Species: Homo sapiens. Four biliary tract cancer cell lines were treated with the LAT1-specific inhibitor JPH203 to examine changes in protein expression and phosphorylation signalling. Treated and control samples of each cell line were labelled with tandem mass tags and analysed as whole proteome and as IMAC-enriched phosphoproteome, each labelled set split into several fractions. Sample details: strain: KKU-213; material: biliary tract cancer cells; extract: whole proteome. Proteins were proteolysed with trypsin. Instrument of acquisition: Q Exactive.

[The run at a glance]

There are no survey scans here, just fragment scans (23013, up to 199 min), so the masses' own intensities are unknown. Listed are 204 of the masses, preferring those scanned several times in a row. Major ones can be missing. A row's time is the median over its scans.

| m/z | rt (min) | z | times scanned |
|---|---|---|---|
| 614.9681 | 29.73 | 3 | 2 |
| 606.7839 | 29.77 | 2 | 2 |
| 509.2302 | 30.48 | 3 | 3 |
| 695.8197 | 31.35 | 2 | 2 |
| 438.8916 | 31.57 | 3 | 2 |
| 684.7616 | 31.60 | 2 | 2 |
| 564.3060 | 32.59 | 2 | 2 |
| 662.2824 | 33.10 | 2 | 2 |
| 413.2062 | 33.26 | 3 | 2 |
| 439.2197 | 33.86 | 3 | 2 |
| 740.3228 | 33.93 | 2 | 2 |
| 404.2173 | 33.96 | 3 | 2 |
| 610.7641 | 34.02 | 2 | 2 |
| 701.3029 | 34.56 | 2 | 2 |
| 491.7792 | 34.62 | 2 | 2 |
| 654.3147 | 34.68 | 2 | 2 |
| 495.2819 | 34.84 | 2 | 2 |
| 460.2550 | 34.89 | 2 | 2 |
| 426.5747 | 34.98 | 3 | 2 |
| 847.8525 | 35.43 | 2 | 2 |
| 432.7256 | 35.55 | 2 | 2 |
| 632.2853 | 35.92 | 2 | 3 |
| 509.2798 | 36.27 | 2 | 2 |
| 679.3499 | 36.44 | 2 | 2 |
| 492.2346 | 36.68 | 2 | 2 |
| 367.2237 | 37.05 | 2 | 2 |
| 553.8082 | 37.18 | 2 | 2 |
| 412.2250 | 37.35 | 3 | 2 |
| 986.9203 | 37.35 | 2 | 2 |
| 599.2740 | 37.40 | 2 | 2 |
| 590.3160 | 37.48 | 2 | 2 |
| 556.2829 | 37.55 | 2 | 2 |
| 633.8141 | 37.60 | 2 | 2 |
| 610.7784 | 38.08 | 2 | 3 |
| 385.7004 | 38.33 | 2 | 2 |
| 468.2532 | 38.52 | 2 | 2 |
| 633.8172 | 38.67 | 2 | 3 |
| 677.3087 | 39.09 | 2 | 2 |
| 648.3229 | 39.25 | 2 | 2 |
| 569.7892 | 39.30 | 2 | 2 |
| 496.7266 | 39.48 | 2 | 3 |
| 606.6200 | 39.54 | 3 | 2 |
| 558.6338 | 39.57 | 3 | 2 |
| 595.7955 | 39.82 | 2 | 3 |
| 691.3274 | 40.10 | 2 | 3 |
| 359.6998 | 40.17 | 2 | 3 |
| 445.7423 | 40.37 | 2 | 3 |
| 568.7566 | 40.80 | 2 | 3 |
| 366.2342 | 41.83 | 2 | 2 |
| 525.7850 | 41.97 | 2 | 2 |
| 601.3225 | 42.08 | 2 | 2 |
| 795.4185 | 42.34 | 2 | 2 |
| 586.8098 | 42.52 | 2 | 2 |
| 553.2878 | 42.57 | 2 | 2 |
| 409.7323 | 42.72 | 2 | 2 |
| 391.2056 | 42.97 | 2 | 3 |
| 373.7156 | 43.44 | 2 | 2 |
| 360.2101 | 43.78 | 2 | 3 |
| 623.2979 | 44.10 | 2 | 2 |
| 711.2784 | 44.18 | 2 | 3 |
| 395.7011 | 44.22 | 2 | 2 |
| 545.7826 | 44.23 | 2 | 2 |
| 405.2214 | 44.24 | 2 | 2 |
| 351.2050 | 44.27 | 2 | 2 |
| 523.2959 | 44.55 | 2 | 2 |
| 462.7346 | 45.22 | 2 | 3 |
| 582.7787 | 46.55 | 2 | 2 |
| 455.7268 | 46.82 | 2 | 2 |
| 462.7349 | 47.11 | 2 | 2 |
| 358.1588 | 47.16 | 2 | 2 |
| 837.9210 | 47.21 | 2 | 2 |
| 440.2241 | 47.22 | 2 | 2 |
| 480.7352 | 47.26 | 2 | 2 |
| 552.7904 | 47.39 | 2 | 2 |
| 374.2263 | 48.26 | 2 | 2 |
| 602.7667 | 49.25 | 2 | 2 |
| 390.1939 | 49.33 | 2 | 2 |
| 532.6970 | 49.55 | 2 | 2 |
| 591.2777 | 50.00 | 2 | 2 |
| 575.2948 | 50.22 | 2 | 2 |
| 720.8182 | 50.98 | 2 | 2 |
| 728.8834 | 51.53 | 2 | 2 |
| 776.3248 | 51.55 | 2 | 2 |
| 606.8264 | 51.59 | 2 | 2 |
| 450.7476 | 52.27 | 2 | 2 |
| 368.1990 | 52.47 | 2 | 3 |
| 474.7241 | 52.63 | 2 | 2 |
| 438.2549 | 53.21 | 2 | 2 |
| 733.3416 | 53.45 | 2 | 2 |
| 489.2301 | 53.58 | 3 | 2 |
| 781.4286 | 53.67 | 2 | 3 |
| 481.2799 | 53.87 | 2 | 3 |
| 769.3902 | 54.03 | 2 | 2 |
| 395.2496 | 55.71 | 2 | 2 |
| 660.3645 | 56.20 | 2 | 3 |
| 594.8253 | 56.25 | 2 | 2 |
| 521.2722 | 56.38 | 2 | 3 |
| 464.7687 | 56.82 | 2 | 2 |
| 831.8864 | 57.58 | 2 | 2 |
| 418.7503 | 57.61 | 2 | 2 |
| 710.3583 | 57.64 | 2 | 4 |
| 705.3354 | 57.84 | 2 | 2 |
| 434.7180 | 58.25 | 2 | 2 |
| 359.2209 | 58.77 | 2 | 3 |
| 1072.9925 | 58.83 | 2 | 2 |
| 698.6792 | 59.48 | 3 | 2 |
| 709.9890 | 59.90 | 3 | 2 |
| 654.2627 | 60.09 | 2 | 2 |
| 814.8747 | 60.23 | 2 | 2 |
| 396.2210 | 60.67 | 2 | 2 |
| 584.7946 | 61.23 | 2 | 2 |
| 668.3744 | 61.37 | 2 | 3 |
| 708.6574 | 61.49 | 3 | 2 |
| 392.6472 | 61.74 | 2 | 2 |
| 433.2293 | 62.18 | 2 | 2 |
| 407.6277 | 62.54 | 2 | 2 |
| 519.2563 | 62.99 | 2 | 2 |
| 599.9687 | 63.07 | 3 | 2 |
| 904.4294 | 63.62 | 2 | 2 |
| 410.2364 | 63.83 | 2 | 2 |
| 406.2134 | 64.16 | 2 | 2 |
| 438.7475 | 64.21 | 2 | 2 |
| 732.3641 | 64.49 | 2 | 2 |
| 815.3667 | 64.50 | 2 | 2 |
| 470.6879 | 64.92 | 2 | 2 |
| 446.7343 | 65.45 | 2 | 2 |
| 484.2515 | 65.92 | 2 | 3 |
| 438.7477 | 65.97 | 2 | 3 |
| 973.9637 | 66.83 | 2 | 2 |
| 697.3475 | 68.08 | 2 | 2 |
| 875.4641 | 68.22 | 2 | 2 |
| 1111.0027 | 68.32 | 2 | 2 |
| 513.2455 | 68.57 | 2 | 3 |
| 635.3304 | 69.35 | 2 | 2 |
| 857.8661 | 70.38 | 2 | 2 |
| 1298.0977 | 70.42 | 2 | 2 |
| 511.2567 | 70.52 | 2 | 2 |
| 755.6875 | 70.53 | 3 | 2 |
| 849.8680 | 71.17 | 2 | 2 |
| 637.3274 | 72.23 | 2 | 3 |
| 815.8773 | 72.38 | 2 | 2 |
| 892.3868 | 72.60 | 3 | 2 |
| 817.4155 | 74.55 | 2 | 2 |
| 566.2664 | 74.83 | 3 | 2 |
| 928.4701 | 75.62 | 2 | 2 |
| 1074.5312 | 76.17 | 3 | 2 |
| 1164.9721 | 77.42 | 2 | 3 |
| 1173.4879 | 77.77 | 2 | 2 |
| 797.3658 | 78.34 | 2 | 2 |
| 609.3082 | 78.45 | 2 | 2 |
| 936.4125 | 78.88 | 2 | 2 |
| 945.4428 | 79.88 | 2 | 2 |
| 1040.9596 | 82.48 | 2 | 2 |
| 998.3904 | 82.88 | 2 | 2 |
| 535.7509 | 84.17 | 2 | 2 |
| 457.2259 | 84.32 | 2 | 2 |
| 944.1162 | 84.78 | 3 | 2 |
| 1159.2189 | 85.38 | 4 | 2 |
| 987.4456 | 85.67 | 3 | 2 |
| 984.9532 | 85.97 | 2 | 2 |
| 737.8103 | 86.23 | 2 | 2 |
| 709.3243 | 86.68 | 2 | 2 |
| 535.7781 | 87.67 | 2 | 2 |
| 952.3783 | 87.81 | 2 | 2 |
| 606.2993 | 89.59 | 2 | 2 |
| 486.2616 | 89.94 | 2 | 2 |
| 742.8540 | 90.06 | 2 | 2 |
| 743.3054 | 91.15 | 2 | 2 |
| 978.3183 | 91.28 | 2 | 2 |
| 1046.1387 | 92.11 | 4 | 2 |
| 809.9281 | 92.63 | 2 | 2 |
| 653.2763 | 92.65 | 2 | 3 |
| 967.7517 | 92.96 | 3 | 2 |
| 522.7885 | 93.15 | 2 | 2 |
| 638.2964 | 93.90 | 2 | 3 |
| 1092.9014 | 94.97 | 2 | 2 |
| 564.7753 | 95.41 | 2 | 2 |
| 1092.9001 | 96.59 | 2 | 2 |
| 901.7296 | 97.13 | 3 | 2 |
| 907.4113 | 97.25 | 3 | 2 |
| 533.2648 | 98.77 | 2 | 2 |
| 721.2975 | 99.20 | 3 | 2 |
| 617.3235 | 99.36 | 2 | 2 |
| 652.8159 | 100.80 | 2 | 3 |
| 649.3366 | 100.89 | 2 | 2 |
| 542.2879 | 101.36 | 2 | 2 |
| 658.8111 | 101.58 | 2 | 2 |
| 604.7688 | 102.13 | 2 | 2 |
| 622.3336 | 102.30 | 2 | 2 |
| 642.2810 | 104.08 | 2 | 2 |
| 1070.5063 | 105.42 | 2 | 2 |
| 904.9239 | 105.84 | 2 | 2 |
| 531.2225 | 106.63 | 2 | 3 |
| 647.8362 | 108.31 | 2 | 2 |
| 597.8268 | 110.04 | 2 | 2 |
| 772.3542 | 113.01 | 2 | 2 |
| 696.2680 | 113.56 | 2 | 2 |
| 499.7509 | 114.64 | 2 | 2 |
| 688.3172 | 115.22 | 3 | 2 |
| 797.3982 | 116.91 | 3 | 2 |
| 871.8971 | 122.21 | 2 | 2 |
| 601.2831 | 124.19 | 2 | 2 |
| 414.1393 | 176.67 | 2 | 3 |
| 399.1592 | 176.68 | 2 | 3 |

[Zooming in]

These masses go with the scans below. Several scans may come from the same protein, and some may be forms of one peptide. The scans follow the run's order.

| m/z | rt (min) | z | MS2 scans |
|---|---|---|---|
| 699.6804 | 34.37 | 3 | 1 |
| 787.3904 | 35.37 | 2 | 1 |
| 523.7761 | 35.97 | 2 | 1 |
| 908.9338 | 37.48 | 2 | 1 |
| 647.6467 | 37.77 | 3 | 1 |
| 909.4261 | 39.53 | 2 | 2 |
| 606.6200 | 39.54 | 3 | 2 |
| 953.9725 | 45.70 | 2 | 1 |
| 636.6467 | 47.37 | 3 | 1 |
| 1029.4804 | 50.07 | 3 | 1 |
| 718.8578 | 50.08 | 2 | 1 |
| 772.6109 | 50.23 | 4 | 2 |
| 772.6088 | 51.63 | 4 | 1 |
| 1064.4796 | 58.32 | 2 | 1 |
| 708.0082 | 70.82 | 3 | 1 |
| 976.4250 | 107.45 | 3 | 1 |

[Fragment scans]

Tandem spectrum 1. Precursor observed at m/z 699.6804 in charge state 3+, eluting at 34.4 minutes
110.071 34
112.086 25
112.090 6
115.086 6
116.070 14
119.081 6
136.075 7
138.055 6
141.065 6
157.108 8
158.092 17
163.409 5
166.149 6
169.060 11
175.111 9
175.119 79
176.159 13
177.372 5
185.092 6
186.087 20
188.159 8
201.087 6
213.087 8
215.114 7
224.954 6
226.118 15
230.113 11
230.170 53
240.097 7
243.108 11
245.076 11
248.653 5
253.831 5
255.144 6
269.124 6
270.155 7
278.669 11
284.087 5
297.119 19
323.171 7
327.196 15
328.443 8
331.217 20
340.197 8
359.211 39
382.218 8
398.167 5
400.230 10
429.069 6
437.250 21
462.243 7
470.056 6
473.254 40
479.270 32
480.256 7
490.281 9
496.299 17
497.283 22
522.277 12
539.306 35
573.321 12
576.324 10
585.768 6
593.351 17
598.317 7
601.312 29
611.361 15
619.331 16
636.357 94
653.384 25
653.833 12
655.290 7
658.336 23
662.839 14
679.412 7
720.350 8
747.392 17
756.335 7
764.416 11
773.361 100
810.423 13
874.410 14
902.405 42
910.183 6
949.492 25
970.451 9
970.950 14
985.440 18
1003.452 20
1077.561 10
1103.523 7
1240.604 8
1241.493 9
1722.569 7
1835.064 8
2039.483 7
Fragment assignments:
773.361 b5
636.357 y5-NH3
175.119 y1
230.170 whole tag
902.405 b6
473.254 b2
359.211 b1
539.306 y4-NH3
479.270 internal PPQR
601.312 b3
653.384 y5
112.086 Imm-R-NH3
949.492 y8-NH3
658.336 b4
331.217 y2
1003.452 b7
186.087 internal QG
985.440 b7-H2O
158.092 y1-NH3
327.196 y5++
226.118 internal QP
662.839 y11++
874.410 a6
573.321 a3
653.833 y11-H2O++
764.416 y6-NH3
245.076 internal DE
243.108 internal NQ
230.113 internal TQ
278.669 y4++
1077.561 y9-NH3
720.350 y12++
382.218 internal PQR
157.108 y1-H2O
598.317 y10++
215.114 internal NQ-CO
756.335 b5-NH3
270.155 y4-NH3++
323.171 internal QPP
Candidate: [TMT6plex]-ENQGDETQGQQPPQRR (confidence 99%)
Source protein: Y-box-binding protein 1 (YBX1, P67809)

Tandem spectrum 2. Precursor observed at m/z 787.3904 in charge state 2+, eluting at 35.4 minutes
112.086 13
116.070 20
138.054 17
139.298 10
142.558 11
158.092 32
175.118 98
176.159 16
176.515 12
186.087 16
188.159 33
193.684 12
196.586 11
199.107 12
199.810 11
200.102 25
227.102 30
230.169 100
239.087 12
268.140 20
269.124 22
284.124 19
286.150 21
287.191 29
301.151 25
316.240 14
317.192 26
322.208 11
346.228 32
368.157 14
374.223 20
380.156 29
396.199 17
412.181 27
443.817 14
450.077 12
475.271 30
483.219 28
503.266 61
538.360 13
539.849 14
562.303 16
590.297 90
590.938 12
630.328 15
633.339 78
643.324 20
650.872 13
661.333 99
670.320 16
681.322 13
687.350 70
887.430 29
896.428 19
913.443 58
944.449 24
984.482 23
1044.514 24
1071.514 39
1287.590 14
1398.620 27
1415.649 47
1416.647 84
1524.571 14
Fragment assignments:
230.169 whole tag
661.333 b5
175.118 y1
590.297 b4
633.339 a5
687.350 y6
503.266 b3
913.443 y8
1071.514 y10
158.092 y1-NH3
346.228 a2
227.102 internal PE
475.271 a3
887.430 b7
287.191 b1
483.219 internal PEGQA
412.181 internal PEGQ
200.102 internal QA
944.449 b8
984.482 y9
286.150 y2-NH3
643.324 b5-H2O
374.223 b2
284.124 internal PEG
670.320 y6-NH3
186.087 internal GQ
562.303 a4
630.328 y5
1287.590 y12
112.086 Imm-R-NH3
199.107 internal PE-CO
Candidate: [TMT6plex]-GSESAPEGQAQQR (confidence 99%)
Source protein: Y-box-binding protein 1 (YBX1, P67809)

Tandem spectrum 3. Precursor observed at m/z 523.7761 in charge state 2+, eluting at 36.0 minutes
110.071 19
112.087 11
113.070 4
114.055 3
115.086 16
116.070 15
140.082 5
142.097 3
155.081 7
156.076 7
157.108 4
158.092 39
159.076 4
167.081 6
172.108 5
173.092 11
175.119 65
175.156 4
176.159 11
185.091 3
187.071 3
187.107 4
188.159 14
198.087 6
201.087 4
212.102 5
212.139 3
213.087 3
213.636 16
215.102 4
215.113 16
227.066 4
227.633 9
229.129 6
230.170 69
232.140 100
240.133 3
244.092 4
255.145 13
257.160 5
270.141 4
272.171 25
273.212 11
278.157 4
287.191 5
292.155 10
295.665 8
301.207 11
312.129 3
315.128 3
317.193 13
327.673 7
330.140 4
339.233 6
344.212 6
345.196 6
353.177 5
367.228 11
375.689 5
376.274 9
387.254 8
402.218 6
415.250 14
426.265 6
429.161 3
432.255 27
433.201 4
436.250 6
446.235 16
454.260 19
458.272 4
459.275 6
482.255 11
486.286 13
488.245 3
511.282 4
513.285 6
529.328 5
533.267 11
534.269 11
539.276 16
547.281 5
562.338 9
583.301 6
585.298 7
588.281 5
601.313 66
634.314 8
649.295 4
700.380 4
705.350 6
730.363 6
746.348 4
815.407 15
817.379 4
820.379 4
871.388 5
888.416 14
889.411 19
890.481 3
Fragment assignments:
232.140 y2
230.170 whole tag
601.313 b5
175.119 y1
158.092 y1-NH3
215.113 y2-NH3
446.235 y4
815.407 b7
415.250 b3
486.286 b4
112.087 Imm-R-NH3
387.254 a3
344.212 b2
583.301 b5-H2O
287.191 b1
700.380 b6
157.108 y1-H2O
330.140 y3-NH3
315.128 internal GAAD
Candidate: [TMT6plex]-GGAADVDGR (confidence 99%)
Source protein: Afadin (AFDN, P55196)

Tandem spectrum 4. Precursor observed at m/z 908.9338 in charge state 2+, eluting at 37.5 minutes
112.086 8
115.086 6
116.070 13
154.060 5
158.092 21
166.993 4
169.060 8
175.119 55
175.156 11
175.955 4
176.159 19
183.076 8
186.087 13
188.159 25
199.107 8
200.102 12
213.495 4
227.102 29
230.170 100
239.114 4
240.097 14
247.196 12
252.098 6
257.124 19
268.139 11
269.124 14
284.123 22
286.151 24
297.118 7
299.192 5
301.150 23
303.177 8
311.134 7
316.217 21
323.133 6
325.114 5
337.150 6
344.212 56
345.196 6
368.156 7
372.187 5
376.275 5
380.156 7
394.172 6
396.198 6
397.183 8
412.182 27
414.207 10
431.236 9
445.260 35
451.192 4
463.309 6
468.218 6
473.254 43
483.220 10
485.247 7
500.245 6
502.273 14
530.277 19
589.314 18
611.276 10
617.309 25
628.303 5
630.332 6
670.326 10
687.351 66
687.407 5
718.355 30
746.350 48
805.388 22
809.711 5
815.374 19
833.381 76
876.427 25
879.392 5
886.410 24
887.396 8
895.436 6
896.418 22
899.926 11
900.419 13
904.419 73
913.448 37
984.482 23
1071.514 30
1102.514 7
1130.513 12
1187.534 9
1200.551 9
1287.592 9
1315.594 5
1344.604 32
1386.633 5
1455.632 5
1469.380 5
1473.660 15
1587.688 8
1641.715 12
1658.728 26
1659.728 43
Against scan 2, this peptide measures about 243.09 Da heavier. Recurring here: scan 2's y1, y5, y6, y8, y9, y10 and y12. Shifted by that mass: scan 2's b1 to 530.277 (b3 here), b2 to 617.309 (b4 here), b3 to 746.350 (b5 here), b4 to 833.381 (b6 here), b5 to 904.419 (b7 here).
Fragment assignments:
230.170 whole tag
833.381 b6
904.419 b7
687.351 y6
344.212 b1
175.119 y1
746.350 b5
473.254 b2
913.448 y8
445.260 a2
1344.604 y13
718.355 a5
1071.514 y10
227.102 internal PE
412.182 internal PEGQ
876.427 a7
617.309 b4
886.410 b7-H2O
286.151 y2-NH3
984.482 y9
284.123 internal PEG
896.418 y8-NH3
805.388 a6
158.092 y1-NH3
316.217 a1
530.277 b3
257.124 internal QQ
815.374 b6-H2O
589.314 a4
1473.660 y14
502.273 y4
900.419 precursor-NH3++
186.087 internal GQ
200.102 internal QA
1130.513 b9
899.926 precursor-H2O++
611.276 internal PEGQAQ
414.207 y3-NH3
483.220 internal PEGQA
670.326 y6-NH3
1187.534 b10
1200.551 y11
431.236 y3
1287.592 y12
199.107 internal PE-CO
303.177 y2
887.396 b7-NH3
112.086 Imm-R-NH3
1102.514 a9
485.247 y4-NH3
630.332 y5
895.436 y8-H2O
1315.594 b11
1386.633 b12
1455.632 y14-H2O
Candidate: [TMT6plex]-NEGSESAPEGQAQQR (confidence 99%)
Source protein: Y-box-binding protein 1 (YBX1, P67809)

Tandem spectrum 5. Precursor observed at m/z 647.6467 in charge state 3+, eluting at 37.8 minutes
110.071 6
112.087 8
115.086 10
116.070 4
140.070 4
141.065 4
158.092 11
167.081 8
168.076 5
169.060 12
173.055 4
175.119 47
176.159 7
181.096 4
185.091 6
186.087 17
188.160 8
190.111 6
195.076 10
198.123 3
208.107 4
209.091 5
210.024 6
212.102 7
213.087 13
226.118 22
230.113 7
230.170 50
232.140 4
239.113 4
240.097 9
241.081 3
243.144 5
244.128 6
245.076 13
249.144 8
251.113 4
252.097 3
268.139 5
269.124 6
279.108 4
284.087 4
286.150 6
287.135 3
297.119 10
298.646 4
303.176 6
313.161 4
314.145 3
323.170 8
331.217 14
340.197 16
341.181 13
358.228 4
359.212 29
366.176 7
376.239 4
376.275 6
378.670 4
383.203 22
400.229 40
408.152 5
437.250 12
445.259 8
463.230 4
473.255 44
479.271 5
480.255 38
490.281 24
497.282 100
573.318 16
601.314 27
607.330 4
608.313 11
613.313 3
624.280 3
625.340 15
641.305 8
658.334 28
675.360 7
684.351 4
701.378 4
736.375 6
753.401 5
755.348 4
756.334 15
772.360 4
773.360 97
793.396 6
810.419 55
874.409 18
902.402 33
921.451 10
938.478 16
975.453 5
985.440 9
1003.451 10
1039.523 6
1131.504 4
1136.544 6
Compared with scan 1, the neutral mass is about 156.10 Da lighter. Shared peaks include scan 1's b1, b2, b3, b4, b5, b6, b7 and y1. Moved by the same mass, divided by the ion's charge: that scan's y5 to 497.282 (y4 here), y5++ to 249.144 (y4++ here).
Fragment assignments:
497.282 y4
773.360 b5
810.419 y7
230.170 whole tag
175.119 y1
473.255 b2
400.229 y3
480.255 y4-NH3
902.402 b6
359.212 b1
658.334 b4
601.314 b3
383.203 y3-NH3
226.118 internal QP
874.409 a6
186.087 internal QG
573.318 a3
938.478 y8
625.340 y5
756.334 b5-NH3
331.217 a1
245.076 internal DE
158.092 y1-NH3
608.313 y5-NH3
1003.451 b7
921.451 y8-NH3
985.440 b7-H2O
445.259 a2
112.087 Imm-R-NH3
641.305 b4-NH3
323.170 internal QPP
249.144 y4++
230.113 internal TQ
212.102 internal TQ-H2O
303.176 y2
736.375 y6-NH3
286.150 y2-NH3
269.124 internal TQG-H2O
1039.523 y9
793.396 y7-NH3
753.401 y6
975.453 a7
479.271 y4-H2O
173.055 internal GD
755.348 b5-H2O
1131.504 b8
198.123 internal QP-CO
314.145 internal QGQ
287.135 internal TQG
Candidate: [TMT6plex]-ENQGDETQGQQPPQR (confidence 99%)
Source protein: Y-box-binding protein 1 (YBX1, P67809)

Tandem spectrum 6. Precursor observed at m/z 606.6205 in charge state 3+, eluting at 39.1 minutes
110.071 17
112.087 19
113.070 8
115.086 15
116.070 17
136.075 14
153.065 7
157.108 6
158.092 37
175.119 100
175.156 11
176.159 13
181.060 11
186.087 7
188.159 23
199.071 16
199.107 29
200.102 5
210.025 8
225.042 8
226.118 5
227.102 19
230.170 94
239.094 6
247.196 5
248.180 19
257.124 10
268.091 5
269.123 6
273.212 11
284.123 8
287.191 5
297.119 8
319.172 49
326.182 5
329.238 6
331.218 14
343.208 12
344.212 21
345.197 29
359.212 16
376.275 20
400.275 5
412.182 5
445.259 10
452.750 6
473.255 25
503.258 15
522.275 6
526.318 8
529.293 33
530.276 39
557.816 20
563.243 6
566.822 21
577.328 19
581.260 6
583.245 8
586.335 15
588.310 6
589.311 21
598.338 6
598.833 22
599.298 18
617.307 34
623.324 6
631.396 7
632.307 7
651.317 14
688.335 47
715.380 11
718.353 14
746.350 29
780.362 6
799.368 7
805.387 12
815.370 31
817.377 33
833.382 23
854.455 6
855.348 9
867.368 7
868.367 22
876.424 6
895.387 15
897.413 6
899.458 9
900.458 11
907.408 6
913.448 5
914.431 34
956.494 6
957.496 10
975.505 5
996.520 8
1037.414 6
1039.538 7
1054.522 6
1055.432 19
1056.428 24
Against scan 4, this peptide measures about 0.99 Da heavier. Recurring here: that scan's b1, b2, b3, b4, b5, b6 and y1. Shifted by that mass: that scan's y4 to 503.258, y6 to 688.335, y8 to 914.431.
Fragment assignments:
175.119 y1
230.170 whole tag
688.335 y6
530.276 b3
158.092 y1-NH3
617.307 b4
914.431 y8
817.377 y7
815.370 b6-H2O
746.350 b5
473.255 b2
833.382 b6
344.212 b1
589.311 a4
112.087 Imm-R-NH3
599.298 b4-H2O
503.258 y4
718.353 a5
805.387 a6
257.124 internal GQA
445.259 a2
284.123 internal PEG
799.368 y7-H2O
157.108 y1-H2O
412.182 internal PEGQ
Candidate: [TMT6plex]-NEGSESAPEGQAQQ[Deamidated]R (confidence 70%) / [TMT6plex]-NEGSESAPEGQAQ[Deamidated]QR (confidence 25%)
Too few site-determining ions to place the modification firmly.
Source protein: Y-box-binding protein 1 (YBX1, P67809)

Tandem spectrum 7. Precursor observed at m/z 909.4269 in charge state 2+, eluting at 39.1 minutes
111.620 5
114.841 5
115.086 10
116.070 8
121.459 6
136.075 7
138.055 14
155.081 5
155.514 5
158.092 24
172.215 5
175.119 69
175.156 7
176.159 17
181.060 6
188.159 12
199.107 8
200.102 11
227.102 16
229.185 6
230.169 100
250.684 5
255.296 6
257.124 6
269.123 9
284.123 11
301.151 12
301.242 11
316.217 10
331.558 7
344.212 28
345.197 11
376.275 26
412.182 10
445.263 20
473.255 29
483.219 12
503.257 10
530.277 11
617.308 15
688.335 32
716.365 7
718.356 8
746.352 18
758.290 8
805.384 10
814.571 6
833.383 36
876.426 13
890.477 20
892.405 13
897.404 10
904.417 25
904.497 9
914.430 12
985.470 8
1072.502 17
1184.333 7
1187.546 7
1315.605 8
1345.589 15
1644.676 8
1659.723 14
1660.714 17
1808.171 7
Relative to scan 4, the neutral mass is about 0.99 Da heavier. Shared peaks include scan 4's b3, b4, b5, b6, b7, b10, b11 and y1. Moved by the same mass: that scan's y4 to 503.257, y6 to 688.335, y8 to 914.430, y9 to 985.470, y10 to 1072.502.
Fragment assignments:
230.169 whole tag
175.119 y1
833.383 b6
688.335 y6
473.255 b2
344.212 b1
904.417 b7
158.092 y1-NH3
445.263 a2
746.352 b5
1072.502 y10
227.102 internal PE
617.308 b4
1345.589 y13
876.426 a7
914.430 y8
483.219 internal PEGQA
284.123 internal PEG
530.277 b3
200.102 internal QA
805.384 a6
503.257 y4
316.217 a1
897.404 y8-NH3
412.182 internal PEGQ
199.107 internal PE-CO
718.356 a5
985.470 y9
1315.605 b11
1187.546 b10
257.124 internal GQA
Candidate: [TMT6plex]-NEGSESAPEGQAQQ[Deamidated]R (confidence 70%) / [TMT6plex]-NEGSESAPEGQAQ[Deamidated]QR (confidence 25%)
Too few site-determining ions to place the modification firmly.
Source protein: Y-box-binding protein 1 (YBX1, P67809)

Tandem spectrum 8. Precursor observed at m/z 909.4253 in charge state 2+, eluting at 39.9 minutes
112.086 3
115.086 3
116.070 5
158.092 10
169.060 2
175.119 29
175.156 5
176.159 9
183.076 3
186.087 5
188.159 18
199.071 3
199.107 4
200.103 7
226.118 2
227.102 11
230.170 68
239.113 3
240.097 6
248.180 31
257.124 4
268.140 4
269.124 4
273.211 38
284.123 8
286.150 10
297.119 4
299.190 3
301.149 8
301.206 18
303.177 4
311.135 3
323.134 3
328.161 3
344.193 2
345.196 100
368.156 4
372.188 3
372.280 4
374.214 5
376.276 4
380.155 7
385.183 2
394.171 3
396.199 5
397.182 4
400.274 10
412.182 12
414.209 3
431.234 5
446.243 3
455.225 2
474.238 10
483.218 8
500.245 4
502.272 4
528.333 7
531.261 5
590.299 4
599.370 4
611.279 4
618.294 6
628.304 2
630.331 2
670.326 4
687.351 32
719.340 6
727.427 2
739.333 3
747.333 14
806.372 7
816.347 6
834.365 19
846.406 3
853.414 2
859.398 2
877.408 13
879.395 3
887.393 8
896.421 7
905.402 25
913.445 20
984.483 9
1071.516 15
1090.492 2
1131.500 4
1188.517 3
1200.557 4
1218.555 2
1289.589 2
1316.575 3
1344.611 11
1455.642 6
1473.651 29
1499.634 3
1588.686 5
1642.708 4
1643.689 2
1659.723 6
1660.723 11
Relative to scan 4, this peptide measures about 0.98 Da heavier. The peaks in common include that scan's y5, y6, y8, y9, y10, y11, y13 and y14. Shifted by that mass: scan 4's b1 to 345.196, b2 to 474.238, b3 to 531.261, b4 to 618.294, b5 to 747.333.
Fragment assignments:
345.196 b1
230.170 whole tag
687.351 y6
175.119 y1
1473.651 y14
905.402 b7
913.445 y8
834.365 b6
1071.516 y10
747.333 b5
877.408 a7
412.182 internal PEGQ
1344.611 y13
227.102 internal PE
474.238 b2
158.092 y1-NH3
286.150 y2-NH3
984.483 y9
284.123 internal PEG
483.218 internal PEGQA
887.393 b7-H2O
896.421 y8-NH3
806.372 a6
200.103 internal QA
719.340 a5
1455.642 y14-H2O
618.294 b4
186.087 internal GQ
431.234 y3
531.261 b3
1131.500 b9
590.299 a4
670.326 y6-NH3
257.124 internal QQ
303.177 y2
1200.557 y11
502.272 y4
199.107 internal PE-CO
611.279 internal PEGQAQ
112.086 Imm-R-NH3
1188.517 b10
1316.575 b11
328.161 internal QAQ
414.209 y3-NH3
446.243 a2
630.331 y5
385.183 internal GQAQ
Candidate: [TMT6plex]-N[Deamidated]EGSESAPEGQAQQR (confidence 99%)
Source protein: Y-box-binding protein 1 (YBX1, P67809)

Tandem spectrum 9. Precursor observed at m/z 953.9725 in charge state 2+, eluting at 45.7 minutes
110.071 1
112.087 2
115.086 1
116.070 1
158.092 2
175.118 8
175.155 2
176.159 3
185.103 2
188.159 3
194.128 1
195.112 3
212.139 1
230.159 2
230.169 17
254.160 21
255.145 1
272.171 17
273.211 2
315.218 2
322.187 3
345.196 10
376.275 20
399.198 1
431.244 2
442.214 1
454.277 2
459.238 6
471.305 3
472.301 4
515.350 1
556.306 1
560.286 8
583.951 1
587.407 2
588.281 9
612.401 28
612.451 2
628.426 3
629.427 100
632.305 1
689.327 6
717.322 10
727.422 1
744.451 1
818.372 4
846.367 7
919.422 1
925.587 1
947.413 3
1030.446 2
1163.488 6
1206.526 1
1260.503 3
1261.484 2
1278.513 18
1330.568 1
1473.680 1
Fragment assignments:
629.427 y3
612.401 y3-NH3
254.160 internal PR
376.275 y1
1278.513 b9
230.169 whole tag
717.322 b4
345.196 b1
588.281 b3
560.286 a3
846.367 b5
1163.488 b8
459.238 b2
689.327 a4
818.372 a5
947.413 b6
1260.503 b9-H2O
431.244 a2
1030.446 b7-H2O
112.087 Imm-R-NH3
1261.484 b9-NH3
727.422 y4-NH3
515.350 y2-NH3
919.422 a6
744.451 y4
442.214 b2-NH3
Candidate: [TMT6plex]-DNEEETTDDPRK[TMT6plex] (confidence 99%)
Source protein: Cell division cycle 5-like protein (CDC5L, Q99459)

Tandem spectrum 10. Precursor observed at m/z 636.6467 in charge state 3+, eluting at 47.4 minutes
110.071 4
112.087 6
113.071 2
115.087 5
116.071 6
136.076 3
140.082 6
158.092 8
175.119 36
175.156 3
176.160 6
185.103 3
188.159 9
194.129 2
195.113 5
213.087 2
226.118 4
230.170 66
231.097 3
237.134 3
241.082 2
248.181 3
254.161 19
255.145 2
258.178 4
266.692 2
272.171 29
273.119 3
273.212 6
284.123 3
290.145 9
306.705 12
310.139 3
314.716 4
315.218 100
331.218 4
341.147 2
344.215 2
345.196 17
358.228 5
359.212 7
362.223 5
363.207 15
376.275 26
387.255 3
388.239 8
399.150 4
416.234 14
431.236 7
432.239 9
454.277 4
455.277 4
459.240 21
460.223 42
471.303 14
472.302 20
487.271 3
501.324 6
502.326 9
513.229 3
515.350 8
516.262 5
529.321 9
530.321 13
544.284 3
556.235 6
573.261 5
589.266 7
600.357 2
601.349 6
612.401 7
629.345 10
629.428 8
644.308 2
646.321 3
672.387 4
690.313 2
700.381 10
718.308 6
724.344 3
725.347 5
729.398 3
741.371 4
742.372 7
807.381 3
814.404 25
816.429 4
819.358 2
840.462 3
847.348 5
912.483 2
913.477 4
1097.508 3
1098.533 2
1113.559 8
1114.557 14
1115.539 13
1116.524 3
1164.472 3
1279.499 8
Compared with scan 9, this peptide measures about 0.99 Da heavier. Recurring here: scan 9's b1, y1 and y3. Moved by the same mass: that scan's b2 to 460.223, b3 to 589.266, b4 to 718.308, b5 to 847.348, b8 to 1164.472.
Fragment assignments:
315.218 y3++
230.170 whole tag
460.223 b2
376.275 y1
345.196 b1
306.705 y3-NH3++
515.350 y2-NH3
629.428 y3
1279.499 b9
589.266 b3
612.401 y3-NH3
112.087 Imm-R-NH3
718.308 b4
847.348 b5
258.178 y2-NH3++
1164.472 b8
819.358 a5
266.692 y2++
690.313 a4
Candidate: [TMT6plex]-DN[Deamidated]EEETTDDPRK[TMT6plex] (confidence 95%)
Source protein: Cell division cycle 5-like protein (CDC5L, Q99459)

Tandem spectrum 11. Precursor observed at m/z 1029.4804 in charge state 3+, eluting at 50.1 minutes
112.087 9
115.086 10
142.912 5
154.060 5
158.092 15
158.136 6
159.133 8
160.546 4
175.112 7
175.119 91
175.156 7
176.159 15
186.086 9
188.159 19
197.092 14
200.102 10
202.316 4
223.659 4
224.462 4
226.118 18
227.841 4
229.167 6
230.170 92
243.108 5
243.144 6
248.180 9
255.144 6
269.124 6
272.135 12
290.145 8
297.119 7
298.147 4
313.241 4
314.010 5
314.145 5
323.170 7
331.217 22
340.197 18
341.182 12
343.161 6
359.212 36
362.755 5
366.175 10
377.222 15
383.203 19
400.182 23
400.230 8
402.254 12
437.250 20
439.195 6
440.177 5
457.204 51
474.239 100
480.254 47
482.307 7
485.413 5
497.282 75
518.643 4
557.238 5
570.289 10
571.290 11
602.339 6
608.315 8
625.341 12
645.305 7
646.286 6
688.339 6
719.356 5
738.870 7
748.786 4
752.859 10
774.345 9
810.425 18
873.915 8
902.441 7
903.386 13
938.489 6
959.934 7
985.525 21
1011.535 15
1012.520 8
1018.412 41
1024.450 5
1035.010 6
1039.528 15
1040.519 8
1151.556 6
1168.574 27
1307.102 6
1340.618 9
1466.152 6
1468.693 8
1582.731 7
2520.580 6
Against scan 5, the neutral mass is about 1145.50 Da heavier. Shared peaks include that scan's b1, y1, y3, y4, y5, y7, y8 and y9.
Fragment assignments:
474.239 b2
230.170 whole tag
175.119 y1
497.282 y4
480.254 y4-NH3
1018.412 b7
359.212 b1
1168.574 y10
331.217 a1
383.203 y3-NH3
810.425 y7
226.118 internal QP
158.092 y1-NH3
1039.528 y9
903.386 b6
625.341 y5
752.859 b9++
112.087 Imm-R-NH3
774.345 b5
1340.618 y12
186.086 internal QG
400.230 y3
608.315 y5-NH3
873.915 b11++
959.934 b13++
323.170 internal QPP
1582.731 y14
645.305 b4
688.339 b8++
938.489 y8
1151.556 y10-NH3
1307.102 y21++
1035.010 y16++
314.145 internal QGQ
243.108 internal NQ
1024.450 b14++
Candidate: [TMT6plex]-EDGNEEDK[TMT6plex]ENQGDETQGQQPPQR (confidence 99%)
Source protein: Y-box-binding protein 1 (YBX1, P67809)

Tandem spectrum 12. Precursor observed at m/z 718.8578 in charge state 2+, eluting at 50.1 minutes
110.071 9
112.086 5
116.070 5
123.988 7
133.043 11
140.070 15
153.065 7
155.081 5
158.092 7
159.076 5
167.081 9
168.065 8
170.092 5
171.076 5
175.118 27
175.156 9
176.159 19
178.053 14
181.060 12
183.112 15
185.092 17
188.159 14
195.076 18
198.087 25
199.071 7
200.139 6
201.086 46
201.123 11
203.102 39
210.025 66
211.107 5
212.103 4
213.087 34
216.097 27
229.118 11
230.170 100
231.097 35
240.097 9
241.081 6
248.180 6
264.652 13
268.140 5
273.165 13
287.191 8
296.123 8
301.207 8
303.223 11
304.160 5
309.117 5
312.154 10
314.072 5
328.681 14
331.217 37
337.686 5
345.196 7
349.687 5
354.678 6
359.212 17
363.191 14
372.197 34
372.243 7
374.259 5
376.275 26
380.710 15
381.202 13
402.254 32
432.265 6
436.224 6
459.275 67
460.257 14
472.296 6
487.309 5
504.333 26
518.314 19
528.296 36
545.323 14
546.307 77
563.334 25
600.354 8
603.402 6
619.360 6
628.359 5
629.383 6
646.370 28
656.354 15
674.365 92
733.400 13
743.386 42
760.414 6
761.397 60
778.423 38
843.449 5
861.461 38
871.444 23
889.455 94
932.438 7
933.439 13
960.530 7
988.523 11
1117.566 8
Fragment assignments:
230.170 whole tag
889.455 b7
674.365 b5
546.307 b4
459.275 b3
761.397 b6
201.086 y2-H2O
743.386 b6-H2O
861.461 a7
331.217 b1
528.296 b4-H2O
402.254 b2
646.370 a5
216.097 internal AGS
198.087 internal AGS-H2O
871.444 b7-H2O
518.314 a4
656.354 b5-H2O
733.400 a6
303.223 a1
988.523 b8
1117.566 b9
960.530 a8
374.259 a2
Candidate: [TMT6plex]-TAGSQSQVETEA (confidence 99%)
Source protein: Peptidyl-prolyl cis-trans isomerase FKBP4 (FKBP4, Q02790)

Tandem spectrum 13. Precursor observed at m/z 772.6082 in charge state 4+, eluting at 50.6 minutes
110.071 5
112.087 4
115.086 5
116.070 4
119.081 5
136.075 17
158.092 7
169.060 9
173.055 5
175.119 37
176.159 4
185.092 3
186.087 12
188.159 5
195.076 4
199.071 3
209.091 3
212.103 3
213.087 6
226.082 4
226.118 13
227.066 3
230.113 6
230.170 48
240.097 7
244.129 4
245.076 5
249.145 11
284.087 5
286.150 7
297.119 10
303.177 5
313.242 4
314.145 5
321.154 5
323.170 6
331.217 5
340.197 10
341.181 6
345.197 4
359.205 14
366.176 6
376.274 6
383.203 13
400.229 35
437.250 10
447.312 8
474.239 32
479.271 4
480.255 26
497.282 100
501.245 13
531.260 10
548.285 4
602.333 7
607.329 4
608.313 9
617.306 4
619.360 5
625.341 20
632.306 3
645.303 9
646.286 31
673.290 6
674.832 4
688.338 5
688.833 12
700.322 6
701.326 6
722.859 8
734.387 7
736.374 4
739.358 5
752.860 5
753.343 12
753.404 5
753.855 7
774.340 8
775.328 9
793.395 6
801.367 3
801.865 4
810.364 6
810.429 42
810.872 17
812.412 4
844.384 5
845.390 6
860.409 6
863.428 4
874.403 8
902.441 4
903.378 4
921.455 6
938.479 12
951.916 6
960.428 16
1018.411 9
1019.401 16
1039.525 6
Against scan 11, this peptide measures about 0.98 Da heavier. Recurring here: that scan's b2, y1, y3, y4, y5, y8 and y9. Shifted by that mass, divided by the ion's charge: scan 11's b4 to 646.286, b5 to 775.328, b7 to 1019.401, b8++ to 688.833, b11++ to 874.403.
Fragment assignments:
497.282 y4
230.170 whole tag
175.119 y1
400.229 y3
474.239 b2
646.286 b4
480.255 y4-NH3
625.341 y5
960.428 b13++
1019.401 b7
383.203 y3-NH3
226.118 internal QP
938.479 y8
186.087 internal QG
688.833 b8++
249.145 y4++
531.260 b3
775.328 b5
608.313 y5-NH3
874.403 b11++
602.333 internal EDK[TMT6plex]
158.092 y1-NH3
286.150 y2-NH3
921.455 y8-NH3
323.170 internal QPP
793.395 y7-NH3
1039.525 y9
230.113 internal TQ
951.916 b13-NH3++
331.217 a1
753.404 y6
173.055 internal DG
245.076 internal N[Deamidated]E
303.177 y2
314.145 internal QGQ
736.374 y6-NH3
801.865 b10-NH3++
479.271 y4-H2O
112.087 Imm-R-NH3
227.066 internal N[Deamidated]E-H2O
212.103 internal TQ-H2O
801.367 b10-H2O++
Candidate: [TMT6plex]-EDGN[Deamidated]EEDK[TMT6plex]ENQGDETQGQQPPQR (confidence 55%) / [TMT6plex]-EDGNEEDK[TMT6plex]EN[Deamidated]QGDETQGQQPPQR (confidence 40%)
Too few site-determining ions to place the modification firmly.
Source protein: Y-box-binding protein 1 (YBX1, P67809)

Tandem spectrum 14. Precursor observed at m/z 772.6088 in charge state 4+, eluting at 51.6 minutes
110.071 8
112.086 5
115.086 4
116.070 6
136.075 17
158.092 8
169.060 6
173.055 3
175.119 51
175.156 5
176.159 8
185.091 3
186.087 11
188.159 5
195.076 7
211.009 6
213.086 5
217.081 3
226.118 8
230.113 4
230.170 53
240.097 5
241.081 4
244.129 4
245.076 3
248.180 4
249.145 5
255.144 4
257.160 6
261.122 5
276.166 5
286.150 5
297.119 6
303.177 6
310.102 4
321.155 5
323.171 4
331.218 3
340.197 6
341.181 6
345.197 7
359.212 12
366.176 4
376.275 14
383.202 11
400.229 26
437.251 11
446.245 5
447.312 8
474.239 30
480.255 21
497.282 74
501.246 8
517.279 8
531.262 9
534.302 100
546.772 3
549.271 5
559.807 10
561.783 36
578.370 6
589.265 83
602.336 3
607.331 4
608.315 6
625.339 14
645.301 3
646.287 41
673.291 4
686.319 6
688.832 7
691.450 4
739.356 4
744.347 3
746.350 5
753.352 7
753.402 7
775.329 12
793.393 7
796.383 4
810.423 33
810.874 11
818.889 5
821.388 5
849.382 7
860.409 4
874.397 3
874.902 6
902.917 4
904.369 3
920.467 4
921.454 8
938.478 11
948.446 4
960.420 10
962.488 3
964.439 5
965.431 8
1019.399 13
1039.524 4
Compared with scan 11, the neutral mass is about 0.99 Da heavier. The peaks in common include scan 11's b2, y1, y3, y4, y5, y7, y8 and y9. Moved by the same mass, divided by the ion's charge: scan 11's b4 to 646.287, b5 to 775.329, b6 to 904.369, b7 to 1019.399, b8++ to 688.832.
Fragment assignments:
497.282 y4
230.170 whole tag
175.119 y1
646.287 b4
810.423 y7
474.239 b2
400.229 y3
480.255 y4-NH3
625.339 y5
1019.399 b7
359.212 b1
775.329 b5
938.478 y8
383.202 y3-NH3
186.087 internal QG
960.420 b13++
531.262 b3
226.118 internal QP
158.092 y1-NH3
921.454 y8-NH3
688.832 b8++
753.402 y6
753.352 b9++
793.393 y7-NH3
303.177 y2
608.315 y5-NH3
874.902 b11++ iso1
446.245 a2
249.145 y4++
112.086 Imm-R-NH3
286.150 y2-NH3
1039.524 y9
323.171 internal QPP
902.917 b12++
230.113 internal TQ
904.369 b6
173.055 internal DG
245.076 internal N[Deamidated]E
744.347 b9-H2O++
602.336 internal EDK[TMT6plex]
217.081 internal N[Deamidated]E-CO
331.218 a1
874.397 b11++
Candidate: [TMT6plex]-EDGN[Deamidated]EEDK[TMT6plex]ENQGDETQGQQPPQR (confidence 99%)
Source protein: Y-box-binding protein 1 (YBX1, P67809)

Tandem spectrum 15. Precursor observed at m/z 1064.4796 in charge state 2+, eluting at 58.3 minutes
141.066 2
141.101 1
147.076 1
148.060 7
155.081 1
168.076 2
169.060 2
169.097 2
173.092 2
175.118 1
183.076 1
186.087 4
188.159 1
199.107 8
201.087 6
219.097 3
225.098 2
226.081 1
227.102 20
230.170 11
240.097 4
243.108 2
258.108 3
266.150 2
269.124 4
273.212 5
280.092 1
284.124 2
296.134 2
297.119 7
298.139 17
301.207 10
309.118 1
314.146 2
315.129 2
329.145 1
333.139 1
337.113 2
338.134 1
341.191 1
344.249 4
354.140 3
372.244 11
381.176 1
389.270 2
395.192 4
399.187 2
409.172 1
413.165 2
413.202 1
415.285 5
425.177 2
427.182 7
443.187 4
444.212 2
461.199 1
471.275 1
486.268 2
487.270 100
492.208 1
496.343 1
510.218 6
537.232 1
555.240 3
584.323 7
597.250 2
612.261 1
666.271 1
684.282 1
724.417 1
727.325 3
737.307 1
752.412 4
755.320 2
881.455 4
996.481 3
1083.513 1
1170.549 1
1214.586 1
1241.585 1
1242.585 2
Fragment assignments:
487.270 b3
227.102 internal PE
298.139 internal PAE
372.244 b2
230.170 whole tag
301.207 b1
199.107 internal PE-CO
584.323 b4
148.060 y1
427.182 internal PEAE
510.218 internal PPAEN[Deamidated]
201.087 y2-H2O
273.212 a1
186.087 internal QG
443.187 y5-H2O
752.412 b6
881.455 b7
395.192 internal PPAE
344.249 a2
555.240 internal PEAEQ
258.108 y3-H2O
219.097 y2
996.481 b8
169.097 internal PA
315.129 y4-H2O
284.124 internal ADP
413.165 internal PAEN[Deamidated]
243.108 internal QGG
266.150 internal PPA
1242.585 b11 iso1
597.250 internal PPAEN[Deamidated]S
314.146 internal QGGA
461.199 y5
1241.585 b11
724.417 a6
1170.549 b10
329.145 internal AEQ
333.139 y4
612.261 internal PEAEQG
141.101 internal PA-CO
1083.513 b9
381.176 internal ADPP
Candidate: [TMT6plex]-AADPPAEN[Deamidated]SSAPEAEQGGAE (confidence 99%)
Source protein: Y-box-binding protein 1 (YBX1, P67809)

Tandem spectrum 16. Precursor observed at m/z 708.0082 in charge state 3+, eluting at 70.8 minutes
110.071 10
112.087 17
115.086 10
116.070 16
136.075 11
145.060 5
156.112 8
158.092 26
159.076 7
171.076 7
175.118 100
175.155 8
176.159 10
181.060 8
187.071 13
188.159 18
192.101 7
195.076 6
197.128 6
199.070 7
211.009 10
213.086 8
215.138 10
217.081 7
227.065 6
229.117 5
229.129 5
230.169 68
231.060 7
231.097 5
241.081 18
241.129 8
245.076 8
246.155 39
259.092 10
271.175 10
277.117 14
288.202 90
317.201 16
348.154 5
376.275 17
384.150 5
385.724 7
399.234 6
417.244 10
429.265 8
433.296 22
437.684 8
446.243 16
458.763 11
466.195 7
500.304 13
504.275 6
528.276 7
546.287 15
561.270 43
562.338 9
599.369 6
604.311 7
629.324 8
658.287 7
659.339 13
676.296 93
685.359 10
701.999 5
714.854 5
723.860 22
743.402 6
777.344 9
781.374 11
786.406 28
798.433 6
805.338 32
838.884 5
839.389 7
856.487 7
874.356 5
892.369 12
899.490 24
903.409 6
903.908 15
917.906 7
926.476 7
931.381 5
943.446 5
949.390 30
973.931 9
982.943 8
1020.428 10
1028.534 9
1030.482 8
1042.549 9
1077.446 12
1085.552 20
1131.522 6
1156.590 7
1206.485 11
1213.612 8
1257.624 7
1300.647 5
Fragment assignments:
175.118 y1
676.296 b4
288.202 y2
230.169 whole tag
561.270 b3
805.338 b5
949.390 b7
786.406 y6-NH3
158.092 y1-NH3
899.490 y7-NH3
723.860 y13++
1085.552 y9-NH3
241.081 internal EE-H2O
112.087 Imm-R-NH3
317.201 b1
446.243 b2
546.287 y4
659.339 y12++
187.071 internal GE
892.369 b6
1077.446 b9
458.763 y7++
781.374 y14++
1206.485 b10
1020.428 b8
215.138 internal LT
271.175 y2-NH3
685.359 y5-NH3
417.244 y3
259.092 internal EE
777.344 a5
1028.534 y8-NH3
1213.612 y11-NH3
245.076 internal ED
217.081 internal ES
839.389 y15++ iso1
231.060 internal DD
159.076 internal GE-CO
658.287 b4-H2O
199.070 internal ES-H2O
917.906 b15++
528.276 y4-H2O
1156.590 y10-NH3
227.065 internal ED-H2O
399.234 y3-H2O
903.409 y16++
197.128 internal LT-H2O
231.097 internal EE-CO
838.884 y15++
714.854 y13-H2O++
1300.647 y12-NH3
701.999 precursor-H2O+++
145.060 internal SG
874.356 b6-H2O
931.381 b7-H2O
Candidate: [TMT6plex]-SEDDESGAGELTREELR (confidence 99%)
Source protein: DNA replication licensing factor MCM7 (MCM7, P33993)

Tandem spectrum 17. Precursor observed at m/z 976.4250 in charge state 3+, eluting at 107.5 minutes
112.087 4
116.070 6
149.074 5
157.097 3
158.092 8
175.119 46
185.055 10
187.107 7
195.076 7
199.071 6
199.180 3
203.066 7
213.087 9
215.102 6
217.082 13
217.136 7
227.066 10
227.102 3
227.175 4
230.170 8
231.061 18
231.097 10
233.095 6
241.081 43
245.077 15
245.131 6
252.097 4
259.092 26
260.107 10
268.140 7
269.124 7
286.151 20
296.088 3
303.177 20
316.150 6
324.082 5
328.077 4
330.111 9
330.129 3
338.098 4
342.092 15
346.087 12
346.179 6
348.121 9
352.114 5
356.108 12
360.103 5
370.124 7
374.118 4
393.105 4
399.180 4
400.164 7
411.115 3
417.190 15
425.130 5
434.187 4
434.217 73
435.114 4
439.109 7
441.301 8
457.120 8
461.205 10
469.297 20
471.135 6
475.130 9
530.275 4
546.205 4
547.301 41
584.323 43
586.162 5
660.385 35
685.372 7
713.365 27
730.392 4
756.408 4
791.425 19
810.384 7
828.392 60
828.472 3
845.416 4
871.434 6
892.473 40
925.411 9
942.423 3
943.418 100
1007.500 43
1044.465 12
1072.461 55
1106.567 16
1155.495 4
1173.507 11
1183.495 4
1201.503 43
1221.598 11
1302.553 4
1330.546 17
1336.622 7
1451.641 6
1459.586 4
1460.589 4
Fragment assignments:
943.418 b6-NH3
434.217 y3
828.392 b5-NH3
1072.461 b7-NH3
175.119 y1
1007.500 y8
241.081 internal EE-H2O
1201.503 b8-NH3
584.323 b3-NH3
547.301 y4
892.473 y7
660.385 y5
713.365 b4-NH3
259.092 internal EE
286.151 y2-NH3
303.177 y2
469.297 b2-NH3
791.425 y6
231.061 internal DD
1330.546 b9-NH3
1106.567 y9
245.077 internal DE
417.190 y3-NH3
342.092 internal DED-H2O
217.082 internal DT
356.108 internal DEE-H2O
346.087 internal DDD
1221.598 y10
227.066 internal DE-H2O
231.097 internal EE-CO
461.205 internal DTML
260.107 internal MQ
348.121 internal DTM
475.130 internal DEDD
330.111 internal DTM-H2O
230.170 whole tag
158.092 y1-NH3
1336.622 y11
187.107 internal DV-CO
217.136 internal ML-CO
203.066 internal DD-CO
346.179 internal TML
1451.641 y12
233.095 internal TM
245.131 internal ML
199.071 internal DT-H2O
316.150 internal VDT
215.102 internal DV
360.103 internal DED
1460.589 b10-NH3 iso1
112.087 Imm-R-NH3
374.118 internal DEE
845.416 b5
530.275 y4-NH3
227.175 internal LI
730.392 b4
1459.586 b10-NH3
199.180 internal LI-CO
330.129 internal DDV
Candidate: QK[TMT6plex]DEDDEEEEDDDVDTMLIMQR (confidence 99%)
Source protein: Afadin (AFDN, P55196)

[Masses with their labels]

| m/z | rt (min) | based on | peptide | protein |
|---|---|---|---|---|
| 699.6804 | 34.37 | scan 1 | [TMT6plex]-ENQGDETQGQQPPQRR | YBX1 |
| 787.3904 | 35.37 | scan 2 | [TMT6plex]-GSESAPEGQAQQR | YBX1 |
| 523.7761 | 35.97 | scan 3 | [TMT6plex]-GGAADVDGR | AFDN |
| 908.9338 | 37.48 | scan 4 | [TMT6plex]-NEGSESAPEGQAQQR | YBX1 |
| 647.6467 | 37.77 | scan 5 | [TMT6plex]-ENQGDETQGQQPPQR | YBX1 |
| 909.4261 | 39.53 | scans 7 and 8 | [TMT6plex]-N[Deamidated]EGSESAPEGQAQQR | YBX1 |
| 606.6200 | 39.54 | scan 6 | [TMT6plex]-NEGSESAPEGQAQQ[Deamidated]R (site uncertain) | YBX1 |
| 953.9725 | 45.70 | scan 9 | [TMT6plex]-DNEEETTDDPRK[TMT6plex] | CDC5L |
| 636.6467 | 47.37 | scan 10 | [TMT6plex]-DN[Deamidated]EEETTDDPRK[TMT6plex] | CDC5L |
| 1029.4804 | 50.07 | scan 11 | [TMT6plex]-EDGNEEDK[TMT6plex]ENQGDETQGQQPPQR | YBX1 |
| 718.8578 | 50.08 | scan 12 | [TMT6plex]-TAGSQSQVETEA | FKBP4 |
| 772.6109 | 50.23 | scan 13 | [TMT6plex]-EDGN[Deamidated]EEDK[TMT6plex]ENQGDETQGQQPPQR (site uncertain) | YBX1 |
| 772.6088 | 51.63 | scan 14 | [TMT6plex]-EDGN[Deamidated]EEDK[TMT6plex]ENQGDETQGQQPPQR | YBX1 |
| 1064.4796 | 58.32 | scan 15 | [TMT6plex]-AADPPAEN[Deamidated]SSAPEAEQGGAE | YBX1 |
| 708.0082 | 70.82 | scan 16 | [TMT6plex]-SEDDESGAGELTREELR | MCM7 |
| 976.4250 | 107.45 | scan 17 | QK[TMT6plex]DEDDEEEEDDDVDTMLIMQR | AFDN |

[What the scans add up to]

- Scans 1, 2, 4, 5, 6, 7, 8, 11, 13, 14 and 15: 6 peptides of Y-box-binding protein 1 (YBX1, P67809). These scans cover residues 171-185, 257-280 and 305-324 of its 324 residues.
- Scans 3 and 17: 2 peptides of Afadin (AFDN, P55196). These scans cover residues 1043-1051 and 1575-1596 of its 1824 residues.